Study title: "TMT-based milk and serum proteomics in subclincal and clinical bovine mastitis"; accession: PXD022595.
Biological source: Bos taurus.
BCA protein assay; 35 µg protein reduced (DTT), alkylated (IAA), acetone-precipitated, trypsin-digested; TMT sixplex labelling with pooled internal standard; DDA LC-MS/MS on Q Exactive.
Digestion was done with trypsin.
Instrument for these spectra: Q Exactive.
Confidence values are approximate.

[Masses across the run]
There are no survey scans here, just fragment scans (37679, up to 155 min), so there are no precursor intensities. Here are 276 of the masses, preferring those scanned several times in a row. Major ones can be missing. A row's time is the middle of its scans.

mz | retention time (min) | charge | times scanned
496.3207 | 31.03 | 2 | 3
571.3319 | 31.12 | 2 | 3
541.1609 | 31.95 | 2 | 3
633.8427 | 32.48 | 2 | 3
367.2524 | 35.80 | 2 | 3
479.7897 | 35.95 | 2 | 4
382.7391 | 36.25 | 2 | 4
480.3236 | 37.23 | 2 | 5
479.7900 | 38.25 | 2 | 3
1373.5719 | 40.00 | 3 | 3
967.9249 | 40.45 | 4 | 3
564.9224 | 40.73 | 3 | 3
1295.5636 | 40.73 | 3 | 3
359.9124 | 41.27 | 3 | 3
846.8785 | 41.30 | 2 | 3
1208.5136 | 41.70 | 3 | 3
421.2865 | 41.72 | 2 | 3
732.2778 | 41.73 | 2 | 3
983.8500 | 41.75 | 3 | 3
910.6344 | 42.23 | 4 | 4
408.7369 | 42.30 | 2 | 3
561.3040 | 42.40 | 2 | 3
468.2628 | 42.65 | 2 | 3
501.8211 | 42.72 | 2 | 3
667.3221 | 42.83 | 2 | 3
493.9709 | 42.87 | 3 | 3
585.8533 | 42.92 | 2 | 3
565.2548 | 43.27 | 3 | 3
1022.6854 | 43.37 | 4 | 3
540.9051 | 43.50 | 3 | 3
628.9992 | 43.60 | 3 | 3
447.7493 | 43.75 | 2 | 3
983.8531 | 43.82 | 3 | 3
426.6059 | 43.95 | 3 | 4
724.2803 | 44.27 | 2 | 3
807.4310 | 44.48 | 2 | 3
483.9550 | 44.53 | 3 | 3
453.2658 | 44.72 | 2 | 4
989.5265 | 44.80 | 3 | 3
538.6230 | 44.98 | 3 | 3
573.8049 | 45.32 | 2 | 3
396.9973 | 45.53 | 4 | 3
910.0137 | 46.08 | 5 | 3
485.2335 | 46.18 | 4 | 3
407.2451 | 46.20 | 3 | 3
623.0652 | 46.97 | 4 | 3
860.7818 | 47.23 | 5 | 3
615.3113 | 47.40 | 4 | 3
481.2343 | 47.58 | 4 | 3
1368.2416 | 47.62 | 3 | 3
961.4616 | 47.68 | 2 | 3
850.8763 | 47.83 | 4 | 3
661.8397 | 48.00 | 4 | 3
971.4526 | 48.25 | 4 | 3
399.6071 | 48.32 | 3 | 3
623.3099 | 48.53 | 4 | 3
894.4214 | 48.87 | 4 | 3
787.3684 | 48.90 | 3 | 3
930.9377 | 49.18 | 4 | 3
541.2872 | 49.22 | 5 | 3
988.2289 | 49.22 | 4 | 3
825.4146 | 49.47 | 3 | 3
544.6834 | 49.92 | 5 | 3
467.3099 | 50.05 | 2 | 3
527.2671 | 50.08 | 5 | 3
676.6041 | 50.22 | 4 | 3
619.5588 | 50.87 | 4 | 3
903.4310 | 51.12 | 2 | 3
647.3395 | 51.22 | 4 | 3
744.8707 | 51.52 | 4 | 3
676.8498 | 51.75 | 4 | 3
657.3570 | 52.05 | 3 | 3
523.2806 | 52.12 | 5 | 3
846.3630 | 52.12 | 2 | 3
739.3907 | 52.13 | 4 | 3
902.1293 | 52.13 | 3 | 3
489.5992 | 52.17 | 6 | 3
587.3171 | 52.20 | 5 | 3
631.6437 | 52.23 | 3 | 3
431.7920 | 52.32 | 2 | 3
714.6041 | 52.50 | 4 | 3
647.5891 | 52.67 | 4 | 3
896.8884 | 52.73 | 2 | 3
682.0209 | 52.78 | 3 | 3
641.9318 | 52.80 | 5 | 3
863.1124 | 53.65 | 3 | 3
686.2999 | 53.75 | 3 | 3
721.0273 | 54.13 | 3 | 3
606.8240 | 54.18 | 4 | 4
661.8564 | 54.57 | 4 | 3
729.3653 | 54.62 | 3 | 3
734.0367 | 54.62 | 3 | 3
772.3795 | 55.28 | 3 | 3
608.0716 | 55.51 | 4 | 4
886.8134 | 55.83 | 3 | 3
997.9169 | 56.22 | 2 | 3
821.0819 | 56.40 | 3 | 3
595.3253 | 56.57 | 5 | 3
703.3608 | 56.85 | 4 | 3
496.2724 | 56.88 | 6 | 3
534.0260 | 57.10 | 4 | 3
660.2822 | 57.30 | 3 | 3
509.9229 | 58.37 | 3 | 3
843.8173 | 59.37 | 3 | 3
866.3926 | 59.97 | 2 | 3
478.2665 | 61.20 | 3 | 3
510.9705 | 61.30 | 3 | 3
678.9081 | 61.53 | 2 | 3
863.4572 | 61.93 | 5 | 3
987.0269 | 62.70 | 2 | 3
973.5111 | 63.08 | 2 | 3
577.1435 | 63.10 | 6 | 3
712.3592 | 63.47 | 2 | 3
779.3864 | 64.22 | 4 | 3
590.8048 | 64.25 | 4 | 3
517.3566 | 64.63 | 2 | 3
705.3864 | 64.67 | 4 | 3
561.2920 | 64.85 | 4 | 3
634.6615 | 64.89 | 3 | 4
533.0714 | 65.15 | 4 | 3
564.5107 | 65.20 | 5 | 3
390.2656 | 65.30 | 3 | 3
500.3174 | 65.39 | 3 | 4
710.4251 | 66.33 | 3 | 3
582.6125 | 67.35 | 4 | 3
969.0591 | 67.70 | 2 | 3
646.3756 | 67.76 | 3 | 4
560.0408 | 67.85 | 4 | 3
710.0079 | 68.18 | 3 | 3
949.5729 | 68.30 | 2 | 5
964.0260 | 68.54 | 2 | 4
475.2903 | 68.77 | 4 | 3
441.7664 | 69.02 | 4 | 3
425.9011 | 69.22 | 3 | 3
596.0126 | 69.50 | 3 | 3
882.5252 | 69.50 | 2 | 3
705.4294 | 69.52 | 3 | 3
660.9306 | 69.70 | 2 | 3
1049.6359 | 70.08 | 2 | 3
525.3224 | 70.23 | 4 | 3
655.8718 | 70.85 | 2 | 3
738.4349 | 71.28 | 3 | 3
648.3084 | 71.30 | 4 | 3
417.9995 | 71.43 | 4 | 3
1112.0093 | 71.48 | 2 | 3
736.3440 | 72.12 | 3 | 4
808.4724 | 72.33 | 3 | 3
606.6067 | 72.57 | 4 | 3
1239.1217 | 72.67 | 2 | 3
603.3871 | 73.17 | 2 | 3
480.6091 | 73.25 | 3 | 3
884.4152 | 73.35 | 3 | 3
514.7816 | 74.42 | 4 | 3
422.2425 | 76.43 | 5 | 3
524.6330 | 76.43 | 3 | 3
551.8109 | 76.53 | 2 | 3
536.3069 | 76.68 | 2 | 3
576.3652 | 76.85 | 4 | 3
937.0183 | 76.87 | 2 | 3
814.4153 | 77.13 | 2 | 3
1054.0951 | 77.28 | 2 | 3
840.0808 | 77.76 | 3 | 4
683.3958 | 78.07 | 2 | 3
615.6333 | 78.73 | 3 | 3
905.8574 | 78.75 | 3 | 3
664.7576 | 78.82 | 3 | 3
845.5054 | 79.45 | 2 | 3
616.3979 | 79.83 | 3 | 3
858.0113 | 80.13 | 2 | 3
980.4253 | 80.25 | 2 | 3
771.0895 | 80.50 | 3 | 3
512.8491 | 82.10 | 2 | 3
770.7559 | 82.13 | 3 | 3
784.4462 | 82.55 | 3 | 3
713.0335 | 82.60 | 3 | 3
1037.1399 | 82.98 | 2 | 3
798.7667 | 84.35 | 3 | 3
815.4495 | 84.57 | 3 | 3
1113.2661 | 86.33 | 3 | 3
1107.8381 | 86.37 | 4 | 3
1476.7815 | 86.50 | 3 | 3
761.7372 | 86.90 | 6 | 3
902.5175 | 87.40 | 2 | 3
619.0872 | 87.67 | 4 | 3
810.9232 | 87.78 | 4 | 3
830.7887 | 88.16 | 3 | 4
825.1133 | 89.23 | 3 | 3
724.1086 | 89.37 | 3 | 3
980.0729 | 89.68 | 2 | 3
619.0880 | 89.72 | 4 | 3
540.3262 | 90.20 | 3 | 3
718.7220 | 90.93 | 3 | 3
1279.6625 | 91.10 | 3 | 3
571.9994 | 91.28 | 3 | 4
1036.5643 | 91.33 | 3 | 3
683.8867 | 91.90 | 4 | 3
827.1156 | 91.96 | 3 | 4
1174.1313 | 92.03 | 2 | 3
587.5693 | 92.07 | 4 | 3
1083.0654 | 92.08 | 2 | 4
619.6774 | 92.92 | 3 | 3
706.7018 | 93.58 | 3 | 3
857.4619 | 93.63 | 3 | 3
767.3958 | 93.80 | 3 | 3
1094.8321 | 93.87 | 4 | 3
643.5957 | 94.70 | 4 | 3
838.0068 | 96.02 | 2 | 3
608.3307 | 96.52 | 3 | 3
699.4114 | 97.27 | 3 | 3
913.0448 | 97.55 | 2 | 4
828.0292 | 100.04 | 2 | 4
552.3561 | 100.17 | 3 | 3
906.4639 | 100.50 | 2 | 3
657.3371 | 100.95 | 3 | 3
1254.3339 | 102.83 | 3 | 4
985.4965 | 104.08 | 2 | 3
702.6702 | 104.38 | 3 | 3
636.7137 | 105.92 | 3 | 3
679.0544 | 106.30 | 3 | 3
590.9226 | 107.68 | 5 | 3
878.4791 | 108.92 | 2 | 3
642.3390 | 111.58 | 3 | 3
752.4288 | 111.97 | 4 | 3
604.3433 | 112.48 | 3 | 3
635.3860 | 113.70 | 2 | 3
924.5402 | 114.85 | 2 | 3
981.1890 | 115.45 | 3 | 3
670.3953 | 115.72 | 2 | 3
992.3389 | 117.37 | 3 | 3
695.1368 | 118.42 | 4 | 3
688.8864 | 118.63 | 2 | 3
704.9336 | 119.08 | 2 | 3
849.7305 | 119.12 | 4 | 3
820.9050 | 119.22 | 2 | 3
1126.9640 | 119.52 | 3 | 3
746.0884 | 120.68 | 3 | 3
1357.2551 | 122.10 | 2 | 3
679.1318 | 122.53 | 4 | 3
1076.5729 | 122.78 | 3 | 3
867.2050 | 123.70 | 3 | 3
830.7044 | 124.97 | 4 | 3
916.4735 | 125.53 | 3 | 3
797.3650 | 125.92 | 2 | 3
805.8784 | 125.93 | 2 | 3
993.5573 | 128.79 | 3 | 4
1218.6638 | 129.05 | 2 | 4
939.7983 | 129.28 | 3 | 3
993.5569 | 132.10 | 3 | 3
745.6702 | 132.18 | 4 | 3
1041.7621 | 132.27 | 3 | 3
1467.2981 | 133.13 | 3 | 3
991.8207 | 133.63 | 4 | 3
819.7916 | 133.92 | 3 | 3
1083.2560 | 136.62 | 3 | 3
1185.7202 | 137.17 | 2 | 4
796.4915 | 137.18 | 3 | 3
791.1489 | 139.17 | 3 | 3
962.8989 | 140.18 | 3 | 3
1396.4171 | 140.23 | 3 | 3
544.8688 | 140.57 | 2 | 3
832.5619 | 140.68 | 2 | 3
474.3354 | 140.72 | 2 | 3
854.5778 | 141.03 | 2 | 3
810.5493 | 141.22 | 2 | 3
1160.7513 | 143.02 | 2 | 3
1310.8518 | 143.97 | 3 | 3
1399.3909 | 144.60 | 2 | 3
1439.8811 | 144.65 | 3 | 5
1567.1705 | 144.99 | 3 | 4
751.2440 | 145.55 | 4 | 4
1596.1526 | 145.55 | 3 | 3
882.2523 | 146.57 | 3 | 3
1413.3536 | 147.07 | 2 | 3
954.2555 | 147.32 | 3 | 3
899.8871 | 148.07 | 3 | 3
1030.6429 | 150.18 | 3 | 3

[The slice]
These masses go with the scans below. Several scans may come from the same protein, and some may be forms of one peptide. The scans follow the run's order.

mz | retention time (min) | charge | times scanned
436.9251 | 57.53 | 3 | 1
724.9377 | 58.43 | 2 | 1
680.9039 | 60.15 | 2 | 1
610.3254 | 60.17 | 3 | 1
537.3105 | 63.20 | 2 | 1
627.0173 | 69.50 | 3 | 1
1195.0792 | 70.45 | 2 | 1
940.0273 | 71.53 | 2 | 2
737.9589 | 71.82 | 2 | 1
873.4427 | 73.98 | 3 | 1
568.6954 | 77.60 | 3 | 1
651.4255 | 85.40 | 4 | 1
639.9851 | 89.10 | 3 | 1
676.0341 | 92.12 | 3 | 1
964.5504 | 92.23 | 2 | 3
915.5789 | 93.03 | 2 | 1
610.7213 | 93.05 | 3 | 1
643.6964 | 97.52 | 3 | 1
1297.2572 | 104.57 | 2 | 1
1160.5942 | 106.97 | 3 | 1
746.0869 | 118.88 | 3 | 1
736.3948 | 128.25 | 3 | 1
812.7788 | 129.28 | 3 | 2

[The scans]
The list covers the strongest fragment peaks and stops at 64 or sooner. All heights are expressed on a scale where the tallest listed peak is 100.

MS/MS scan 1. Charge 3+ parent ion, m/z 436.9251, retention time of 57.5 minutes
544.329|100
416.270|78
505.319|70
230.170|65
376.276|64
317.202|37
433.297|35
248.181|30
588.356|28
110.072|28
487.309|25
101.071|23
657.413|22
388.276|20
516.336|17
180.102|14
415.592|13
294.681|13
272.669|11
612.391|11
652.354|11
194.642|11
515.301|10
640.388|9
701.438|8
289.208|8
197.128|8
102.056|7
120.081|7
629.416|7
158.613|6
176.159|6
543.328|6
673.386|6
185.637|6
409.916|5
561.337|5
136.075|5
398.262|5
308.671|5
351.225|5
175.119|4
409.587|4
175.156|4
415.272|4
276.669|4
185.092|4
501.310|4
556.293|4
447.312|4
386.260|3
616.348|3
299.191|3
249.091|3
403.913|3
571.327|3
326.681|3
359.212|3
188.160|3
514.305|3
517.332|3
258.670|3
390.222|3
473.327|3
Marked peaks:
y1 +K(+229.16)	376.276
y2 +E	505.319
y3 +M(+15.99)	652.354
y3 2+	326.681
b1 +(+229.16)-S	317.202
b2 +V	416.270
b3 +Q	544.329
b4 +L	657.413
y2-H2O	487.309
y3-CH4SO	588.356
y3-CH4SO 2+	294.681
y4-CH4SO	701.438
b2-H2O	398.262
b4-NH3	640.388
a1	289.208
a2	388.276
a3	516.336
a4	629.416
parent-CH4SO 3+	415.592
imm(Q)	101.071
imm(E)	102.056
intact tag	230.170
Proposed peptides:
1. (+229.16)-SVQLM(+15.99)EK(+229.16) 0.99
Protein: Complement C3 (C3, Q2UVX4)

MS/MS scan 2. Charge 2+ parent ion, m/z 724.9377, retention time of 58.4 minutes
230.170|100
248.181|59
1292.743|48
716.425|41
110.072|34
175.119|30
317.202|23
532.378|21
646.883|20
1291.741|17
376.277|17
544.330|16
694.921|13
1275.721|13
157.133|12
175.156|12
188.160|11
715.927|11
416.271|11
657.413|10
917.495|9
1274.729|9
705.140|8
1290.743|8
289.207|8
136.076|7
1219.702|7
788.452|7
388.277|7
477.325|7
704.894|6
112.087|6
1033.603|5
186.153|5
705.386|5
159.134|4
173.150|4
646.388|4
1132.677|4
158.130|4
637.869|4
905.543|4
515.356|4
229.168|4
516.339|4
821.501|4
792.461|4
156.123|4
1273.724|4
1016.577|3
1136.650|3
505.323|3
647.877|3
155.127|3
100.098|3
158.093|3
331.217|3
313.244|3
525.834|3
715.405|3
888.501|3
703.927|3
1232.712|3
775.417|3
Against scan 1, this peptide measures about 140.11 Da heavier. Shared peaks include scan 1's b1, b2, b3 and b4. Shifted by that mass: that scan's y3 to 792.461 (y4 here).
Marked peaks:
y1 +R	175.119
y2 +K(+229.16)	532.378
y4 +ME	792.461
y5 +L	905.543
y6 +Q	1033.603
y7 +V	1132.677
b1 +(+229.16)-S	317.202
b2 +V	416.271
b3 +Q	544.330
b4 +L	657.413
b5 +M	788.452
b6 +E	917.495
y1-NH3	158.093
y6-NH3	1016.577
a1	289.207
a2	388.277
a3	516.339
parent-H2O 2+	715.927
parent-NH3 2+	716.425
imm(R-NH3)	112.087
intact tag	230.170
Proposed peptides:
1. (+229.16)-SVQLMEK(+229.16)R 0.99
Protein: Complement C3 (C3, Q2UVX4)

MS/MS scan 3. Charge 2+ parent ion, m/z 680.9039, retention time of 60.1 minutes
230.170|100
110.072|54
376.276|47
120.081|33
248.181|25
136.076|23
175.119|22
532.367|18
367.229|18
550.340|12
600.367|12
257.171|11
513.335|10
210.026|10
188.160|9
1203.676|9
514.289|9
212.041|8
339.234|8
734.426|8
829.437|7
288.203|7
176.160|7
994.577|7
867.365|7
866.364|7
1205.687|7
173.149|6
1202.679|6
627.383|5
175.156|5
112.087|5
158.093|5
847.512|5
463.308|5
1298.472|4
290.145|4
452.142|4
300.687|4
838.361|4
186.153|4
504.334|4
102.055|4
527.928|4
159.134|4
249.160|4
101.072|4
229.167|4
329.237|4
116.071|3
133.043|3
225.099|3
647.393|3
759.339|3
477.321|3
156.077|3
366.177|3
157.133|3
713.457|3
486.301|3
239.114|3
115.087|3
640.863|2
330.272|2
Marked peaks:
y1 +K(+229.16)	376.276
y3 +GV	532.367
y4 +D	647.393
y5 +S	734.426
y6 +I	847.512
y7 +F	994.577
b1 +(+229.16)-H	367.229
b3 +FI	627.383
b5 +SD	829.437
a1	339.234
a2	486.301
imm(H)	110.072
imm(F)	120.081
intact tag	230.170
Proposed peptides:
1. (+229.16)-HFISDGVK(+229.16) 0.99
Protein: Complement C3 (C3, Q2UVX4)

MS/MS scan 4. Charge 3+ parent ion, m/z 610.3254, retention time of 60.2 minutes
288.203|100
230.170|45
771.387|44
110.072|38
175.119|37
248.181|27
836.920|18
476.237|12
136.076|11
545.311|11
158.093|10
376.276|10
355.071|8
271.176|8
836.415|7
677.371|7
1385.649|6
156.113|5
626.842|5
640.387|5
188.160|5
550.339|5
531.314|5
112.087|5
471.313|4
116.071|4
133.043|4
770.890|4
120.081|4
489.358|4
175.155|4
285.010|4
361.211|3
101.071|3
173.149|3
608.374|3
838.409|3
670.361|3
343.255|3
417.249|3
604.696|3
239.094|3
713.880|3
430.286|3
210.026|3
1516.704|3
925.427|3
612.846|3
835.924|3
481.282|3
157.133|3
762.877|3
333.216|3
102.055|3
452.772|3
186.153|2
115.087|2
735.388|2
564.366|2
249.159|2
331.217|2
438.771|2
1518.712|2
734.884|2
Marked peaks:
y1 +R	175.119
y2 +L	288.203
y10 2+	677.371
y11 2+ +D	734.884
b1 +(+229.16)-M	361.211
b2 +D	476.237
b3 2+ +K(+229.16)	417.249
b4 2+ +A	452.772
b5 2+ +G	481.282
b6 2+ +Q	545.311
b7 2+ +Y	626.842
b8 2+ +S	670.361
b9 2+ +S	713.880
b10 2+ +D	771.387
y1-NH3	158.093
y2-NH3	271.176
b10-NH3 2+	762.877
a1	333.216
imm(Q)	101.071
imm(R-NH3)	112.087
imm(Y)	136.076
intact tag	230.170
y11 2+ 13C	735.388
Proposed peptides:
1. (+229.16)-MDK(+229.16)AGQYSSDLR 0.99
Protein: Complement C3 (C3, Q2UVX4)

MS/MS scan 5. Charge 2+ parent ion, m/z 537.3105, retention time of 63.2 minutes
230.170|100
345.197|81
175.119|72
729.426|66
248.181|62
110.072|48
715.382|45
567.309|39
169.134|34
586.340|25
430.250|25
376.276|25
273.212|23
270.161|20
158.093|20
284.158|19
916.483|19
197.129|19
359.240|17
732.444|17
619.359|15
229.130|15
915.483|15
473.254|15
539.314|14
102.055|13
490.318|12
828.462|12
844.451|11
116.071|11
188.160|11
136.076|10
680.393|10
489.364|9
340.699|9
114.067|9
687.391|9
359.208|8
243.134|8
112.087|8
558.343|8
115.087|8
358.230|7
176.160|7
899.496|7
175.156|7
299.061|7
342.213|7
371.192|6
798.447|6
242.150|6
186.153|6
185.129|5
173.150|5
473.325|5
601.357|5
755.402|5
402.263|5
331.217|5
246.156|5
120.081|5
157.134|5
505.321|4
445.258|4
Marked peaks:
y1 +R	175.119
y2 +A	246.156
y3 +L	359.240
y7	729.426
b1 +(+229.16)-D	345.197
b3 +GA	473.254
b4 +L	586.340
b5 +E	715.382
b6 +L	828.462
b7 +A	899.496
y1-NH3	158.093
y2-NH3	229.130
y3-NH3	342.213
a3	445.258
a4	558.343
a5	687.391
int. GAL	242.150
int. GALE	371.192
imm(E)	102.055
imm(R-NH3)	112.087
intact tag	230.170
Proposed peptides:
1. (+229.16)-DGALELAR 0.99
Protein: Complement C3 (C3, Q2UVX4)
Further peaks fit a co-eluting peptide: (+229.16)-EAHLPVIENK(+229.16)/3 at m/z 536.66, with y1 376.276, b2 430.250, y2 490.318, b3 567.309, y3 619.359, b4 680.393, y4 732.444

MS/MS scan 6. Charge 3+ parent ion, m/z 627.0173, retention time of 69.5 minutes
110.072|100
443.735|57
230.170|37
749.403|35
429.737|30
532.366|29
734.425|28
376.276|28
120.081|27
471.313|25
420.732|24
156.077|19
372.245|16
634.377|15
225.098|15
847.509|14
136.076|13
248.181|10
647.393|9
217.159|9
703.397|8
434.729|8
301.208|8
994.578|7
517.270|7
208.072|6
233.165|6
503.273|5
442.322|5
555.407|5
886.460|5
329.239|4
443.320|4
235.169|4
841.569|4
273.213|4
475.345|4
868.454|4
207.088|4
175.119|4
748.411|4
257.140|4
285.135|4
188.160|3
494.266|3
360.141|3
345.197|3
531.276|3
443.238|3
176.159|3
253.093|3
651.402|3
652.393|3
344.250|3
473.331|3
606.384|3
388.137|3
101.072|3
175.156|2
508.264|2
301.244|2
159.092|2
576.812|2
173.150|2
Compared with scan 3, the neutral mass is about 518.24 Da heavier. The peaks in common include scan 3's y1, y3, y4, y5, y6 and y7.
Marked peaks:
y1 +K(+229.16)	376.276
y2 +V	475.345
y3 +G	532.366
y4 +D	647.393
y5 +S	734.425
y6 +I	847.509
y7 +F	994.578
y11 3+	503.273
b1 +(+229.16)-A	301.208
b2 +A	372.245
b3 +V	471.313
b4 +Y	634.377
b6-NH3	868.454
b6-NH3 2+	434.729
b7-NH3 2+	508.264
a1	273.213
a2	344.250
a3	443.320
a4	606.384
int. HF-CO	257.140
int. HF	285.135
imm(H)	110.072
imm(F)	120.081
imm(Y)	136.076
intact tag	230.170
Proposed peptides:
1. (+229.16)-AAVYNHFISDGVK(+229.16) 0.90
Protein: Complement C3 (C3, Q2UVX4)

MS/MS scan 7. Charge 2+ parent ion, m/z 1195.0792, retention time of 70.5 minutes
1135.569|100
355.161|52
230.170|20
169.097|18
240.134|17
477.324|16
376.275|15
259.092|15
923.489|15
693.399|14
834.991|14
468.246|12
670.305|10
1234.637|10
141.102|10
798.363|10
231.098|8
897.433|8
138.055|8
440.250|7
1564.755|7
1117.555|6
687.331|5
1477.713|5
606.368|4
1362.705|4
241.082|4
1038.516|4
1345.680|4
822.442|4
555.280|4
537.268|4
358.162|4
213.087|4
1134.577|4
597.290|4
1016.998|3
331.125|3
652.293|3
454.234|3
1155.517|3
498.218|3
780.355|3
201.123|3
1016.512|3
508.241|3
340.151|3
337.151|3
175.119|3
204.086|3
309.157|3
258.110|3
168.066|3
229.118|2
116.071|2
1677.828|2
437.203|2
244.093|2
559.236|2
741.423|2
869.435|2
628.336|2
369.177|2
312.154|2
Marked peaks:
y1 +K(+229.16)	376.275
y2 +T	477.324
y3 +E	606.368
y4 +S	693.399
y5 +E	822.442
y6 +T	923.489
y7 +D	1038.516
y8 +P	1135.569
y9 +V	1234.637
y10 +Q	1362.705
y11 +D	1477.713
y12 +S	1564.755
y13 +L	1677.828
b2 +EE	259.092
b3 +V	358.162
b6 +PAA	597.290
b11	1155.517
y8-H2O	1117.555
y10-NH3	1345.680
b2-H2O	241.082
b3-H2O	340.151
b4-H2O	437.203
b5-H2O	508.241
a2	231.098
int. PA-CO	141.102
int. PA	169.097
int. LS	201.123
int. PD	213.087
int. EV	229.118
int. PAA	240.134
int. DQ	244.093
int. AAD	258.110
int. VPD	312.154
int. SDQ	331.125
int. PAAD	355.161
int. PAADL	468.246
int. PAADLS	555.280
intact tag	230.170
Proposed peptides:
1. EEVPAADLSDQVPDTESETK(+229.16) 0.99
Protein: Complement C3 (C3, Q2UVX4)

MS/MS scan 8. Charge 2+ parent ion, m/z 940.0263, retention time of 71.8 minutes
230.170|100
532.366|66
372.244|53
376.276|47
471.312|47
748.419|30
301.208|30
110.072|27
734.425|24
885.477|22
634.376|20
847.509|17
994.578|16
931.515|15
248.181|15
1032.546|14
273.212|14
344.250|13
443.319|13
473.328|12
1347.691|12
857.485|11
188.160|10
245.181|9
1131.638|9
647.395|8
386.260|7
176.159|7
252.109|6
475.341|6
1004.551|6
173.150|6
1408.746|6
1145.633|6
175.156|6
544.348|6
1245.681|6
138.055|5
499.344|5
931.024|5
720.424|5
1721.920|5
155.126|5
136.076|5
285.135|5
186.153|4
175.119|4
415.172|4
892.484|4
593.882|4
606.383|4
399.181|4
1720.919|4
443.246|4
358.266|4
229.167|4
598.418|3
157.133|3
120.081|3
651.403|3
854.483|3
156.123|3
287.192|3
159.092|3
Same neutral mass as scan 6, in a different charge state, but 2 min later. Recurring here: scan 6's b4, y1, y2, y3, y4, y5, y6 and y7.
Marked peaks:
y1 +K(+229.16)	376.276
y2 +V	475.341
y3 +G	532.366
y4 +D	647.395
y5 +S	734.425
y6 +I	847.509
y7 +F	994.578
y8 +H	1131.638
y9 +N	1245.681
y10 +Y	1408.746
b1 +(+229.16)-A	301.208
b2 +A	372.244
b3 +V	471.312
b4 +Y	634.376
b5 +N	748.419
b6 +H	885.477
b6 2+	443.246
b7 +F	1032.546
b8 +I	1145.633
b10 +SD	1347.691
y1-H2O	358.266
a1	273.212
a2	344.250
a3	443.319
a4	606.383
a5	720.424
a6	857.485
a7	1004.551
parent-H2O 2+	931.024
parent-NH3 2+	931.515
int. NH	252.109
int. HF	285.135
int. NHF	399.181
int. YNH	415.172
imm(H)	110.072
imm(F)	120.081
imm(Y)	136.076
intact tag	230.170
Proposed peptides:
1. (+229.16)-AAVYNHFISDGVK(+229.16) 0.99
Protein: Complement C3 (C3, Q2UVX4)

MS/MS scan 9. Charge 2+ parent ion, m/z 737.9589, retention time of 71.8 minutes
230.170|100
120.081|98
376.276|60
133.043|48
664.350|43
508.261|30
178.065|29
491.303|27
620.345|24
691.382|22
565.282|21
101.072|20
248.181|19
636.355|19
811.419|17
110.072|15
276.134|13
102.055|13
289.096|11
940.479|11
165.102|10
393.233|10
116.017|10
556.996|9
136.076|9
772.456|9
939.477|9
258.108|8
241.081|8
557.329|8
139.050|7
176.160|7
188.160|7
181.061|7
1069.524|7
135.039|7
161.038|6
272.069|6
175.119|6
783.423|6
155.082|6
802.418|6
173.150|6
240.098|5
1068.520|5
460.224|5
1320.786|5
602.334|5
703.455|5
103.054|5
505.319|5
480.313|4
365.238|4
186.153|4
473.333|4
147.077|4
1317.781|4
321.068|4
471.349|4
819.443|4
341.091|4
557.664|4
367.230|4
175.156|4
Marked peaks:
y1 +K(+229.16)	376.276
y2 +E	505.319
y4 +VV	703.455
b2 +K(+229.16)I	471.349
b4 +WD	772.456
imm(E)	102.055
intact tag	230.170
Proposed peptides:
1. K(+229.16)IWDVVEK(+229.16) 0.55
Protein: Complement C3 (C3, Q2UVX4), if the peptide is right

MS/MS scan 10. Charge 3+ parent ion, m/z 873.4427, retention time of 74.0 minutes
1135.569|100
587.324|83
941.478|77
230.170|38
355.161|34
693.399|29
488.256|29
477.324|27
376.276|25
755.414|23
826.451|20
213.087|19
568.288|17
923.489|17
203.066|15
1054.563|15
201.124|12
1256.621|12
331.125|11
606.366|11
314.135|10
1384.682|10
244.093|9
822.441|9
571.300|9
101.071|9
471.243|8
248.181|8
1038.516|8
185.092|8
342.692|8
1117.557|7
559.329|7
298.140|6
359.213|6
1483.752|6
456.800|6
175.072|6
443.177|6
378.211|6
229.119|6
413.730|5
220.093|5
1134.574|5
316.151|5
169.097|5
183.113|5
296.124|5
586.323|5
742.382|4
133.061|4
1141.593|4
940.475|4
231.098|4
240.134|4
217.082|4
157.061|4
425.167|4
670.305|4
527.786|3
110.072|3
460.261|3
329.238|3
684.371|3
Relative to scan 7, the neutral mass is about 229.16 Da heavier. Recurring here: scan 7's y1, y2, y3, y4, y5, y6, y7 and y8. Shifted by that mass: scan 7's b2 to 488.256, b3 to 587.324, b6 to 826.451, b11 to 1384.682.
Marked peaks:
y1 +K(+229.16)	376.276
y2 +T	477.324
y3 +E	606.366
y4 +S	693.399
y5 +E	822.441
y6 +T	923.489
y7 +D	1038.516
y8 +P	1135.569
y8 2+	568.288
b1 +(+229.16)-E	359.213
b2 +E	488.256
b3 +V	587.324
b4 +P	684.371
b5 +A	755.414
b6 +A	826.451
b7 +D	941.478
b8 +L	1054.563
b9 +S	1141.593
b10 +D	1256.621
b11 +Q	1384.682
b12 +V	1483.752
y8-H2O	1117.557
a2	460.261
a3	559.329
int. PA	169.097
int. SD-CO	175.072
int. LS-H2O	183.113
int. PD-CO	185.092
int. LS	201.124
int. SD	203.066
int. PD	213.087
int. DT	217.082
int. EV	229.119
int. TE	231.098
int. PAA	240.134
int. DQ	244.093
int. PDT-H2O	296.124
int. DLS-H2O	298.140
int. PDT	314.135
int. DLS	316.151
int. SDQ	331.125
int. PAAD	355.161
int. PDTE	443.177
imm(Q)	101.071
intact tag	230.170
Proposed peptides:
1. (+229.16)-EEVPAADLSDQVPDTESETK(+229.16) 0.99
Protein: Complement C3 (C3, Q2UVX4)

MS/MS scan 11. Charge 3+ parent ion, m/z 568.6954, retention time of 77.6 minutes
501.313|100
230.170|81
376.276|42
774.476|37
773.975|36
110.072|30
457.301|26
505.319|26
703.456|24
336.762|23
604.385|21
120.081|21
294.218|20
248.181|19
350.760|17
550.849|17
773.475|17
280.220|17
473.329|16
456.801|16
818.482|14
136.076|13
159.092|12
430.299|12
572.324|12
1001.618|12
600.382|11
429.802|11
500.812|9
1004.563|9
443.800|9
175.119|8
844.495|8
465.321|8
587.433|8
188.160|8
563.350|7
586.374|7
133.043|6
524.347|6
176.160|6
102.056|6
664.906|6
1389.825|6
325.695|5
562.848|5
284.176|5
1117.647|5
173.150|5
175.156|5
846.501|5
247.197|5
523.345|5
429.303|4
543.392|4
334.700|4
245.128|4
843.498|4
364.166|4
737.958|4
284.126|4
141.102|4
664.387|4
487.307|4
Marked peaks:
y1 +K(+229.16)	376.276
y2 +E	505.319
y3 +V	604.385
y4 +V	703.456
y5 +D	818.482
y6 +W	1004.563
y7 +I	1117.647
b1 +(+229.16)-K(+229.16)	587.433
b1 2+	294.218
b2 2+ +I	350.760
b3 2+ +W	443.800
b4 +D	1001.618
b4 2+	501.313
b5 2+ +V	550.849
b6 2+ +V	600.382
b7 2+ +E	664.906
y2-H2O	487.307
y3-H2O	586.374
imm(E)	102.056
imm(W)	159.092
intact tag	230.170
Proposed peptides:
1. (+229.16)-K(+229.16)IWDVVEK(+229.16) 0.99
Protein: Complement C3 (C3, Q2UVX4)

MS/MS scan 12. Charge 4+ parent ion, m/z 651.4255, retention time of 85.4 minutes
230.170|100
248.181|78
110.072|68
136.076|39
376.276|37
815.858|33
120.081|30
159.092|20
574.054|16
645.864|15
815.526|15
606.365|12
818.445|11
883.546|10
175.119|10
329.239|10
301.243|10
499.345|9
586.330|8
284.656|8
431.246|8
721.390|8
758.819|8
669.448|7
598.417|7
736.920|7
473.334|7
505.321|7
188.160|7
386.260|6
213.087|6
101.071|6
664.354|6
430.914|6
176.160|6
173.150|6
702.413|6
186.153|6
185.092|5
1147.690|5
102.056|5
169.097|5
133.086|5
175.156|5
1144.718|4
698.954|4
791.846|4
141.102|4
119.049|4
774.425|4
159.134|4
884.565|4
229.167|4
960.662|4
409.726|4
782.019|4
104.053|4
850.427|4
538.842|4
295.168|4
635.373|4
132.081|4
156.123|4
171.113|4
Marked peaks:
y1 +K(+229.16)	376.276
y4 +LNK(+229.16)	960.662
y9 3+	574.054
y15 3+	758.819
b1 +(+229.16)-V	329.239
b2 +G	386.260
b3 +L	499.345
b4 +V	598.417
b5 +A	669.448
b7 +VD	883.546
b10 2+ +K(+229.16)GV	698.954
a1	301.243
imm(F)	120.081
intact tag	230.170
Proposed peptides:
1. (+229.16)-VGLVAVDK(+229.16)GVFVLNK(+229.16)K(+229.16) 0.99
Protein: Complement C3 (C3, Q2UVX4)

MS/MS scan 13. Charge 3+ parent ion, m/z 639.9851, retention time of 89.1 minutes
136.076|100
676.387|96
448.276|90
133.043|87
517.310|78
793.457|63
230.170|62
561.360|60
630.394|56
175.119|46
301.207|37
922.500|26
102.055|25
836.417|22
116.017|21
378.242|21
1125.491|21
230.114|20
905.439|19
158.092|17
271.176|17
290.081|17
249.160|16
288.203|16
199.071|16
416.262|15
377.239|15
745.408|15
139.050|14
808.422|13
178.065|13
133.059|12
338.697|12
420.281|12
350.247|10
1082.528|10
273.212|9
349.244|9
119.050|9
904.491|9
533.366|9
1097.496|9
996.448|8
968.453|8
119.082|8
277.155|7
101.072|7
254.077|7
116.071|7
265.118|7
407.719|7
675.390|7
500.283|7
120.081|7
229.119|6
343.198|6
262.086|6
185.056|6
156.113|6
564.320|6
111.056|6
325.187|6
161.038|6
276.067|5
Marked peaks:
y1 +R	175.119
y2 +L	288.203
y3 +Q	416.262
y4 +T	517.310
y5 +I	630.394
y6 +Y	793.457
y7 +E	922.500
y8 +C(+57.02)	1082.528
b1 +(+229.16)-A	301.207
b2 +F	448.276
b3 +L	561.360
b4 +D	676.387
b5 +C(+57.02)	836.417
b6 +C(+57.02)	996.448
b7 +E	1125.491
y1-NH3	158.092
y2-NH3	271.176
y4-NH3	500.283
y7-H2O	904.491
a1	273.212
a2	420.281
a3	533.366
a5	808.422
a6	968.453
a7	1097.496
int. LD	229.119
int. TQ	230.114
int. YI-CO	249.160
int. C(+57.02)E-CO	262.086
int. DC(+57.02)	276.067
int. YI	277.155
int. C(+57.02)E	290.081
int. ITQ-H2O	325.187
int. ITQ	343.198
imm(Q)	101.072
imm(E)	102.055
imm(F)	120.081
imm(C(cam))	133.043
imm(Y)	136.076
intact tag	230.170
Proposed peptides:
1. (+229.16)-AFLDC(+57.02)C(+57.02)EYITQLR 0.99
Protein: Complement C3 (C3, Q2UVX4)

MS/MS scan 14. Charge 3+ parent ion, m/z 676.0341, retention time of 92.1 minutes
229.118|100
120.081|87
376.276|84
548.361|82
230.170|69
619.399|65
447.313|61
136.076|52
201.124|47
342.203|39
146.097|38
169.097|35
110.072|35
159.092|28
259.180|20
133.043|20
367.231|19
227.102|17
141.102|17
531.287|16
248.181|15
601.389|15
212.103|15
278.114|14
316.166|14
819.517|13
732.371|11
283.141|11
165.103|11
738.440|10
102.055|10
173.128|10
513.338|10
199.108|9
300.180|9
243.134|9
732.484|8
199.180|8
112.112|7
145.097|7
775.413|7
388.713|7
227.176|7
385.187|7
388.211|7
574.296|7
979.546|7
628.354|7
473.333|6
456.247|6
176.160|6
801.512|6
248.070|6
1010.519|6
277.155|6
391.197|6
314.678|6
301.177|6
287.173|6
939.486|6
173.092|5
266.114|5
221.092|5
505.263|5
Marked peaks:
y1 +K(+229.16)	376.276
y2 +A	447.313
y3 +T	548.361
y4 +A	619.399
y5 +L	732.484
y6 +S	819.517
y7 +C(+57.02)	979.546
b2 +VE	229.118
b3 +L	342.203
y4-H2O	601.389
a2	201.124
int. PA-CO	141.102
int. AT-CO	145.097
int. PA	169.097
int. AT	173.092
int. LL-CO	199.180
int. NP	212.103
int. LL	227.176
int. EL	243.134
int. C(+57.02)S	248.070
int. LY	277.155
int. YN	278.114
int. NPA	283.141
int. PAF	316.166
int. LYN	391.197
imm(E)	102.055
imm(F)	120.081
imm(C(cam))	133.043
imm(Y)	136.076
intact tag	230.170
Proposed peptides:
1. VELLYNPAFC(+57.02)SLATAK(+229.16) 0.99
Protein: Complement C3 (C3, Q2UVX4)

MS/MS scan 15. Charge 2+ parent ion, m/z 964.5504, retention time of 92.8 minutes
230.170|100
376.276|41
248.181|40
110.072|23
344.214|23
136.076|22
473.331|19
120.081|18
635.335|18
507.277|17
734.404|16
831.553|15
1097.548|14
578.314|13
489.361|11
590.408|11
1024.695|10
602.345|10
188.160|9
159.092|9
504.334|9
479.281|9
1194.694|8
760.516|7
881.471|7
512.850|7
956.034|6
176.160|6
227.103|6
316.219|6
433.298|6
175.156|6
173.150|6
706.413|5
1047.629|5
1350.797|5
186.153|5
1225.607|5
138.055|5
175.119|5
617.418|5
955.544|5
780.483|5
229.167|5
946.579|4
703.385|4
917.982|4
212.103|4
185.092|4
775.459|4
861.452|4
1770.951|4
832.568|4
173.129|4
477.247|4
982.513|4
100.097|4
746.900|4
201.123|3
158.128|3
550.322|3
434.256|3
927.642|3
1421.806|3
Marked peaks:
y1 +K(+229.16)	376.276
y2 +L	489.361
y3 +T	590.408
y5 +GL	760.516
y6 +A	831.553
y7 +D	946.579
y8 +T	1047.629
y9 +F	1194.694
y11 +GV	1350.797
b1 +(+229.16)-N	344.214
b2 +Y	507.277
b3 +A	578.314
b4 +G	635.335
b5 +V	734.404
b6 +F	881.471
b7 +T	982.513
b8 +D	1097.548
b10 +AG	1225.607
a1	316.219
a2	479.281
a3	550.322
a5	706.413
parent-H2O 2+	955.544
parent-NH3 2+	956.034
imm(F)	120.081
imm(Y)	136.076
intact tag	230.170
Proposed peptides:
1. (+229.16)-NYAGVFTDAGLTLK(+229.16) 0.99
Protein: Complement C3 (C3, Q2UVX4)

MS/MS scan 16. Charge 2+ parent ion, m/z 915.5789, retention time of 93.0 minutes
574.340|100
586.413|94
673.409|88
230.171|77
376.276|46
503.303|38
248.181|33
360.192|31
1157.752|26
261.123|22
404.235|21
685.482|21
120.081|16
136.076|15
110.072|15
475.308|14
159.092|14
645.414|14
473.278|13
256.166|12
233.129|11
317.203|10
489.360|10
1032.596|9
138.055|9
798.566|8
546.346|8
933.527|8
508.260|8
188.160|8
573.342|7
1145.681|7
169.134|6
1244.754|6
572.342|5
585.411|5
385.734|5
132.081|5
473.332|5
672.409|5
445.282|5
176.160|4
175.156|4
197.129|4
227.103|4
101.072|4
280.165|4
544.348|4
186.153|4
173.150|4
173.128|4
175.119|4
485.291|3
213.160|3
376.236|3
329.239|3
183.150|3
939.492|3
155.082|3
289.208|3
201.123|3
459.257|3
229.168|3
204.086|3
Marked peaks:
y1 +K(+229.16)	376.276
y2 +L	489.360
y3 +P	586.413
y4 +V	685.482
y5 +I	798.566
y8 +PYV	1157.752
b1 +(+229.16)-S	317.203
b2 +S	404.235
b3 +V	503.303
b4 +A	574.340
b5 +V	673.409
b7 +PY	933.527
b8 +V	1032.596
b9 +I	1145.681
b10 +V	1244.754
b3-H2O	485.291
a1	289.208
a2	376.236
a3	475.308
a4	546.346
a5	645.414
int. VP-CO	169.134
int. VP	197.129
int. VI	213.160
int. PY-CO	233.129
int. PY	261.123
int. VPY	360.192
int. VPYV	459.257
int. PYVI	473.278
int. PYVIV	572.342
imm(Y)	136.076
intact tag	230.171
Proposed peptides:
1. (+229.16)-SSVAVPYVIVPLK(+229.16) 0.99
Protein: Complement C3 (C3, Q2UVX4)

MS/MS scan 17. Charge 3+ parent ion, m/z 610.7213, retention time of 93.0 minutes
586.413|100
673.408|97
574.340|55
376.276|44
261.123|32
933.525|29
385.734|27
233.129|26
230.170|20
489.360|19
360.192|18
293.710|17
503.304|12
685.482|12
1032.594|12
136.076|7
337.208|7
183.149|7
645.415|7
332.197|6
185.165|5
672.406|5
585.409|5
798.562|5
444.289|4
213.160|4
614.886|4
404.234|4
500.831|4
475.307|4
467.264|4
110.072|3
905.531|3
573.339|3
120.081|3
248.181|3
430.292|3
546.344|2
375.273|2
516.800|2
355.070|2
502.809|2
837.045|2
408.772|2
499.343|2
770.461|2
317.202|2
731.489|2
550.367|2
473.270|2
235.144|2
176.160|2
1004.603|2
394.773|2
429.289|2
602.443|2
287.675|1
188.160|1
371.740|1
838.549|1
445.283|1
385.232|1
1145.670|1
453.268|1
The same neutral mass as scan 16, in a different charge state and at about the same time. The peaks in common include scan 16's b7, b8, b9, y1, y2, y3, y4 and y5.
Marked peaks:
y1 +K(+229.16)	376.276
y2 +L	489.360
y3 +P	586.413
y3 2+	293.710
y4 +V	685.482
y5 +I	798.562
b1 +(+229.16)-S	317.202
b2 +S	404.234
b3 +V	503.304
b4 +A	574.340
b5 +V	673.408
b6 +P	770.461
b7 +Y	933.525
b8 +V	1032.594
b9 +I	1145.670
a3	475.307
a4	546.344
a5	645.415
a7	905.531
a8	1004.603
int. VI-CO	185.165
int. VI	213.160
int. PY-CO	233.129
int. PY	261.123
int. VPY	360.192
imm(Y)	136.076
intact tag	230.170
Proposed peptides:
1. (+229.16)-SSVAVPYVIVPLK(+229.16) 0.99
Protein: Complement C3 (C3, Q2UVX4)

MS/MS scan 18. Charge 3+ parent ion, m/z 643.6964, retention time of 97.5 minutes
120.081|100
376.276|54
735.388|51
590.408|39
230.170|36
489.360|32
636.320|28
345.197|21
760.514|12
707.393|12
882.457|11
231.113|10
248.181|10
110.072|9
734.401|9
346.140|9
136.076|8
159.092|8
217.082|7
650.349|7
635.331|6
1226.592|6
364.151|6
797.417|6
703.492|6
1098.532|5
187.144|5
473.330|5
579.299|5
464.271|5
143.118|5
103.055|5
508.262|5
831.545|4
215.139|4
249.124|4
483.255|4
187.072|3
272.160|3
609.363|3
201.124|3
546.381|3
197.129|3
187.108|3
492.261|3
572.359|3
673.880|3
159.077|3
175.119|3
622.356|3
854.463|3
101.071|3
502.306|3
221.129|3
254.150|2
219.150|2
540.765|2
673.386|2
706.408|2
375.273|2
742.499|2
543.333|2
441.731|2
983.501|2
Against scan 15, this peptide measures about 0.98 Da heavier. Shared peaks include that scan's y1, y2, y3, y5 and y6. Shifted by that mass: scan 15's b1 to 345.197, b2 to 508.262, b3 to 579.299, b4 to 636.320, b5 to 735.388.
Marked peaks:
y1 +K(+229.16)	376.276
y2 +L	489.360
y3 +T	590.408
y4 +L	703.492
y5 +G	760.514
y6 +A	831.545
b1 +(+229.16)-N(+0.98)	345.197
b2 +Y	508.262
b3 +A	579.299
b4 +G	636.320
b5 +V	735.388
b6 +F	882.457
b7 +T	983.501
b8 +D	1098.532
b10 +AG	1226.592
y5-H2O	742.499
a5	707.393
a6	854.463
int. DA-CO	159.077
int. DA	187.072
int. LT-CO	187.144
int. LT-H2O	197.129
int. LT	215.139
int. TD	217.082
int. FT-CO	221.129
int. FT-H2O	231.113
int. FT	249.124
int. GLT-H2O	254.150
int. GLT	272.160
int. FTD-H2O	346.140
int. FTD	364.151
imm(F)	120.081
imm(Y)	136.076
intact tag	230.170
Proposed peptides:
1. (+229.16)-N(+0.98)YAGVFTDAGLTLK(+229.16) 0.99
Protein: Complement C3 (C3, Q2UVX4)

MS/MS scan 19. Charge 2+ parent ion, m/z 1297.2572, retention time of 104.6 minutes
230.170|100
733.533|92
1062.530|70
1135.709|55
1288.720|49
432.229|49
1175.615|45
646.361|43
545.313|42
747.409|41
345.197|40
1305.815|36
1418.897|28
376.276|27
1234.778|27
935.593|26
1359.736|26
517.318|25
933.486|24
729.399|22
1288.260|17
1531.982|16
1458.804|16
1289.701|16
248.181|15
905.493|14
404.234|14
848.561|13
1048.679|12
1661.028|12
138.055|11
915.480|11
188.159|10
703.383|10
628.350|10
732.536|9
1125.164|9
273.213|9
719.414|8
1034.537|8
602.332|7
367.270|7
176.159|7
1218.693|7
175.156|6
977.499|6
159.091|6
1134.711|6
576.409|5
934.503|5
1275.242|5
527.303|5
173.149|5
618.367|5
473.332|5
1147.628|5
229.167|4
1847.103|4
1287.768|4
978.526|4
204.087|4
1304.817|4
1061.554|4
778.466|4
Marked peaks:
y1 +K(+229.16)	376.276
y2 +K(+229.16)	733.533
y3 +D	848.561
y4 +S	935.593
y5 +L	1048.679
y6 +S	1135.709
y7 +V	1234.778
y8 +A	1305.815
y9 +L	1418.897
y10 +I	1531.982
y11 +E	1661.028
y12 +W	1847.103
y16 2+	1125.164
b1 +(+229.16)-D	345.197
b2 +S	432.229
b3 +I	545.313
b4 +T	646.361
b5 +T	747.409
b6 +W	933.486
b7 +E	1062.530
b8 +I	1175.615
b10 +LA	1359.736
b11 +V	1458.804
b3-H2O	527.303
b4-H2O	628.350
b5-H2O	729.399
b6-H2O	915.480
a2	404.234
a3	517.318
a4	618.367
a5	719.414
a6	905.493
a7	1034.537
parent-H2O 2+	1288.260
imm(W)	159.091
intact tag	230.170
Proposed peptides:
1. (+229.16)-DSITTWEILAVSLSDK(+229.16)K(+229.16) 0.99
Protein: Complement C3 (C3, Q2UVX4)

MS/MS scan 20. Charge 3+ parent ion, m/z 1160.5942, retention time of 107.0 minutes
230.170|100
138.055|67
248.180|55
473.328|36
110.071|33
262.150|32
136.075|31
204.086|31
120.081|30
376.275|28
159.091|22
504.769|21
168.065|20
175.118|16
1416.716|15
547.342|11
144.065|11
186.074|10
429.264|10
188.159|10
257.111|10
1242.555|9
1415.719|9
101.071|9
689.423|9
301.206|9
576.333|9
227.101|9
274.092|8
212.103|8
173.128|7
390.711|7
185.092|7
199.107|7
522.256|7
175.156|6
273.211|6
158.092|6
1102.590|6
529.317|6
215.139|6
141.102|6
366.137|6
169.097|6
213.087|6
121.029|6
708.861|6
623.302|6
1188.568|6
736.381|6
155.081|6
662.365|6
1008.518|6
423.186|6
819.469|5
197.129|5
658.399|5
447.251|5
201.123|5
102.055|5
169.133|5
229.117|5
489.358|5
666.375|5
Marked peaks:
y1 +R	175.118
y9	1242.555
b1 +(+229.16)-A	301.206
b2 +Q	429.264
b3 +F	576.333
b4 +I	689.423
y1-NH3	158.092
b11-NH3	1415.719
a1	273.211
imm(Q)	101.071
imm(E)	102.055
imm(F)	120.081
imm(Y)	136.075
intact tag	230.170
b11-NH3 13C	1416.716
Proposed peptides:
1. (+229.16)-AQFILQGDAC(+57.02)VK(+229.16)AFLDC(+57.02)C(+57.02)EYITQLR via the M+2 peak 0.70
Protein: Complement C3 (C3, Q2UVX4), if the peptide is right

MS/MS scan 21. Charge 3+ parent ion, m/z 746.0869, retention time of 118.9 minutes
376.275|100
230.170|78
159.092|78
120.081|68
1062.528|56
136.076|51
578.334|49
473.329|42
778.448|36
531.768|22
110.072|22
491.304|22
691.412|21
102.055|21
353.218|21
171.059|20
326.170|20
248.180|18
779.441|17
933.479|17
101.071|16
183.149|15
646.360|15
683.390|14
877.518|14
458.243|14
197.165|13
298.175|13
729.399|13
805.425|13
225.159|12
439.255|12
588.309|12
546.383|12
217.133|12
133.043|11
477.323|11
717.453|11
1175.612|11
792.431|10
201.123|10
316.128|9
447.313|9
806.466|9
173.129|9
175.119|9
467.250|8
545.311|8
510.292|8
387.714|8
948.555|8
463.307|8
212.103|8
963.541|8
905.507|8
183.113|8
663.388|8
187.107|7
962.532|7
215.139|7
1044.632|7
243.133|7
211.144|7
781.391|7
Against scan 19, this peptide measures about 357.26 Da lighter. Shared peaks include that scan's b3, b4, b6, b7, b8 and y1. Moved by the same mass: scan 19's y3 to 491.304 (y2 here), y4 to 578.334 (y3 here), y5 to 691.412 (y4 here), y6 to 778.448 (y5 here), y7 to 877.518 (y6 here).
Marked peaks:
y1 +K(+229.16)	376.275
y2 +D	491.304
y3 +S	578.334
y4 +L	691.412
y5 +S	778.448
y6 +V	877.518
y7 +A	948.555
b3 +(+229.16)-DSI	545.311
b4 +T	646.360
b6 +TW	933.479
b7 +E	1062.528
b8 +I	1175.612
b5-H2O	729.399
imm(E)	102.055
imm(W)	159.092
intact tag	230.170
Proposed peptides:
1. (+229.16)-DSITTWEILAVSLSDK(+229.16) 0.99
Protein: Complement C3 (C3, Q2UVX4)

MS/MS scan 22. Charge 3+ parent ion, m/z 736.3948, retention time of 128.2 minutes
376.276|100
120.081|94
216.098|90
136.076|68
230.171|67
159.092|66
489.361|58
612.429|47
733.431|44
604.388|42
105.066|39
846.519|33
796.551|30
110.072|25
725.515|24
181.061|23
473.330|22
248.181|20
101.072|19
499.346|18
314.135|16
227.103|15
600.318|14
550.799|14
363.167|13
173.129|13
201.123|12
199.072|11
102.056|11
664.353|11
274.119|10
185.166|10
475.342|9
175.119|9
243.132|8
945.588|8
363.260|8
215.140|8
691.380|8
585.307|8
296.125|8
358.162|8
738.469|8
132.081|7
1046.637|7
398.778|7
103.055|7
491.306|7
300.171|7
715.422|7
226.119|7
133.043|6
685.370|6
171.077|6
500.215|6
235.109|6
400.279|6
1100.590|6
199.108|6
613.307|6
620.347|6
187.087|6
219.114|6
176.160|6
Marked peaks:
y1 +K(+229.16)	376.276
y2 +L	489.361
y3 +D	604.388
y4 +E	733.431
y5 +I	846.519
y6 +V	945.588
y7 +T	1046.637
b2 +SQ	216.098
b3 +F	363.167
y4-H2O	715.422
b2-NH3	199.072
int. TV-CO	173.129
int. PE-CO	199.108
int. TV	201.123
int. IE-CO	215.140
int. PE	227.103
int. IE	243.132
int. SW	274.119
int. PES-H2O	296.125
int. WL	300.171
int. PES	314.135
int. IED	358.162
int. PESW	500.215
imm(Q)	101.072
imm(E)	102.056
imm(F)	120.081
imm(W)	159.092
intact tag	230.171
Proposed peptides:
1. SQFPESWLWTVIEDLK(+229.16) 0.99
Protein: Complement C3 (C3, Q2UVX4)

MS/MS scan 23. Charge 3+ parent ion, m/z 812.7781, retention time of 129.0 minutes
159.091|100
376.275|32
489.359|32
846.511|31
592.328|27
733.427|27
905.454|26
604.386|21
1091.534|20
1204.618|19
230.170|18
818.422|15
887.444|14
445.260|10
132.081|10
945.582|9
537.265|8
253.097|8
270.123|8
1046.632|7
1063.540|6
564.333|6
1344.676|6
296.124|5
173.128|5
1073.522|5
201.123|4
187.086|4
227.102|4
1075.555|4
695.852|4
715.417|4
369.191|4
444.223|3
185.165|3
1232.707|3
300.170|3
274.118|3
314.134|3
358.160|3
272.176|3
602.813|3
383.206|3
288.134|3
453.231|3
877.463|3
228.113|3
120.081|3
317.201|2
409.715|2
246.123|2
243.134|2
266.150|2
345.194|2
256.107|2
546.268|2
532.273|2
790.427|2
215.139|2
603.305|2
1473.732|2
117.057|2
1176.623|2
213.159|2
Against scan 22, this peptide measures about 229.15 Da heavier. Shared peaks include scan 22's y1, y2, y3, y4, y5, y6 and y7. Shifted by that mass: scan 22's b2 to 445.260, b3 to 592.328.
Marked peaks:
y1 +K(+229.16)	376.275
y2 +L	489.359
y3 +D	604.386
y4 +E	733.427
y5 +I	846.511
y6 +V	945.582
y7 +T	1046.632
y8 +W	1232.707
b1 +(+229.16)-S	317.201
b2 +Q	445.260
b3 +F	592.328
b5 +PE	818.422
b6 +S	905.454
b7 +W	1091.534
b8 +L	1204.618
y4-H2O	715.417
b6-H2O	887.444
b7-H2O	1073.522
b10-H2O	1473.732
a3	564.333
a5	790.427
a6	877.463
a7	1063.540
a8	1176.623
int. TV-CO	173.128
int. VI-CO	185.165
int. TV	201.123
int. VI	213.159
int. IE-CO	215.139
int. PE	227.102
int. IE	243.134
int. SW-CO	246.123
int. SW-H2O	256.107
int. WT-H2O	270.123
int. WL-CO	272.176
int. SW	274.118
int. WT	288.134
int. PES-H2O	296.124
int. WL	300.170
int. PES	314.134
int. IED	358.160
imm(F)	120.081
imm(W)	159.091
intact tag	230.170
Proposed peptides:
1. (+229.16)-SQFPESWLWTVIEDLK(+229.16) 0.99
Protein: Complement C3 (C3, Q2UVX4)

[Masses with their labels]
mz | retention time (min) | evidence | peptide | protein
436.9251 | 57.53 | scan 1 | (+229.16)-SVQLM(+15.99)EK(+229.16) | C3
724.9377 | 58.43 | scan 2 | (+229.16)-SVQLMEK(+229.16)R | C3
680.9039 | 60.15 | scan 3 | (+229.16)-HFISDGVK(+229.16) | C3
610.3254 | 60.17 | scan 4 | (+229.16)-MDK(+229.16)AGQYSSDLR | C3
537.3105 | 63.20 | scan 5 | (+229.16)-DGALELAR | C3
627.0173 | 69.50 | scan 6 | (+229.16)-AAVYNHFISDGVK(+229.16) | C3
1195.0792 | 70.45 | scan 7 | EEVPAADLSDQVPDTESETK(+229.16) | C3
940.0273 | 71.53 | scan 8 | (+229.16)-AAVYNHFISDGVK(+229.16) | C3
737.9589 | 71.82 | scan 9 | K(+229.16)IWDVVEK(+229.16) (uncertain) | C3, if the peptide is right
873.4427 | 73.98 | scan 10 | (+229.16)-EEVPAADLSDQVPDTESETK(+229.16) | C3
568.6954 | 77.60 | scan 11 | (+229.16)-K(+229.16)IWDVVEK(+229.16) | C3
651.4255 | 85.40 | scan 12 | (+229.16)-VGLVAVDK(+229.16)GVFVLNK(+229.16)K(+229.16) | C3
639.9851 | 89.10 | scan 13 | (+229.16)-AFLDC(+57.02)C(+57.02)EYITQLR | C3
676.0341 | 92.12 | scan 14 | VELLYNPAFC(+57.02)SLATAK(+229.16) | C3
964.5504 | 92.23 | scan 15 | (+229.16)-NYAGVFTDAGLTLK(+229.16) | C3
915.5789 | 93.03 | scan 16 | (+229.16)-SSVAVPYVIVPLK(+229.16) | C3
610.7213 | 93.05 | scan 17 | (+229.16)-SSVAVPYVIVPLK(+229.16) | C3
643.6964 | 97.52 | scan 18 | (+229.16)-N(+0.98)YAGVFTDAGLTLK(+229.16) | C3
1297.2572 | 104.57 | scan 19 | (+229.16)-DSITTWEILAVSLSDK(+229.16)K(+229.16) | C3
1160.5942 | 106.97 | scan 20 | (+229.16)-AQFILQGDAC(+57.02)VK(+229.16)AFLDC(+57.02)C(+57.02)EYITQLR via the M+2 peak (uncertain) | C3, if the peptide is right
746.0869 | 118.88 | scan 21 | (+229.16)-DSITTWEILAVSLSDK(+229.16) | C3
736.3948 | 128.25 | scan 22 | SQFPESWLWTVIEDLK(+229.16) | C3
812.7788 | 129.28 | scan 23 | (+229.16)-SQFPESWLWTVIEDLK(+229.16) | C3

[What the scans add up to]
- Scans 1, 2, 3, 4, 5, 6, 7, 8, 10, 11, 12, 13, 14, 15, 16, 17, 18, 19, 21, 22 and 23: 16 peptides of Complement C3 (C3, Q2UVX4). These scans cover residues 591-606, 613-620, 632-645, 670-689, 721-733, 739-746, 763-778, 796-812, 863-878, 891-903, 913-925 and 959-978 of its 1661 residues. Scans 9 and 20 may belong here too.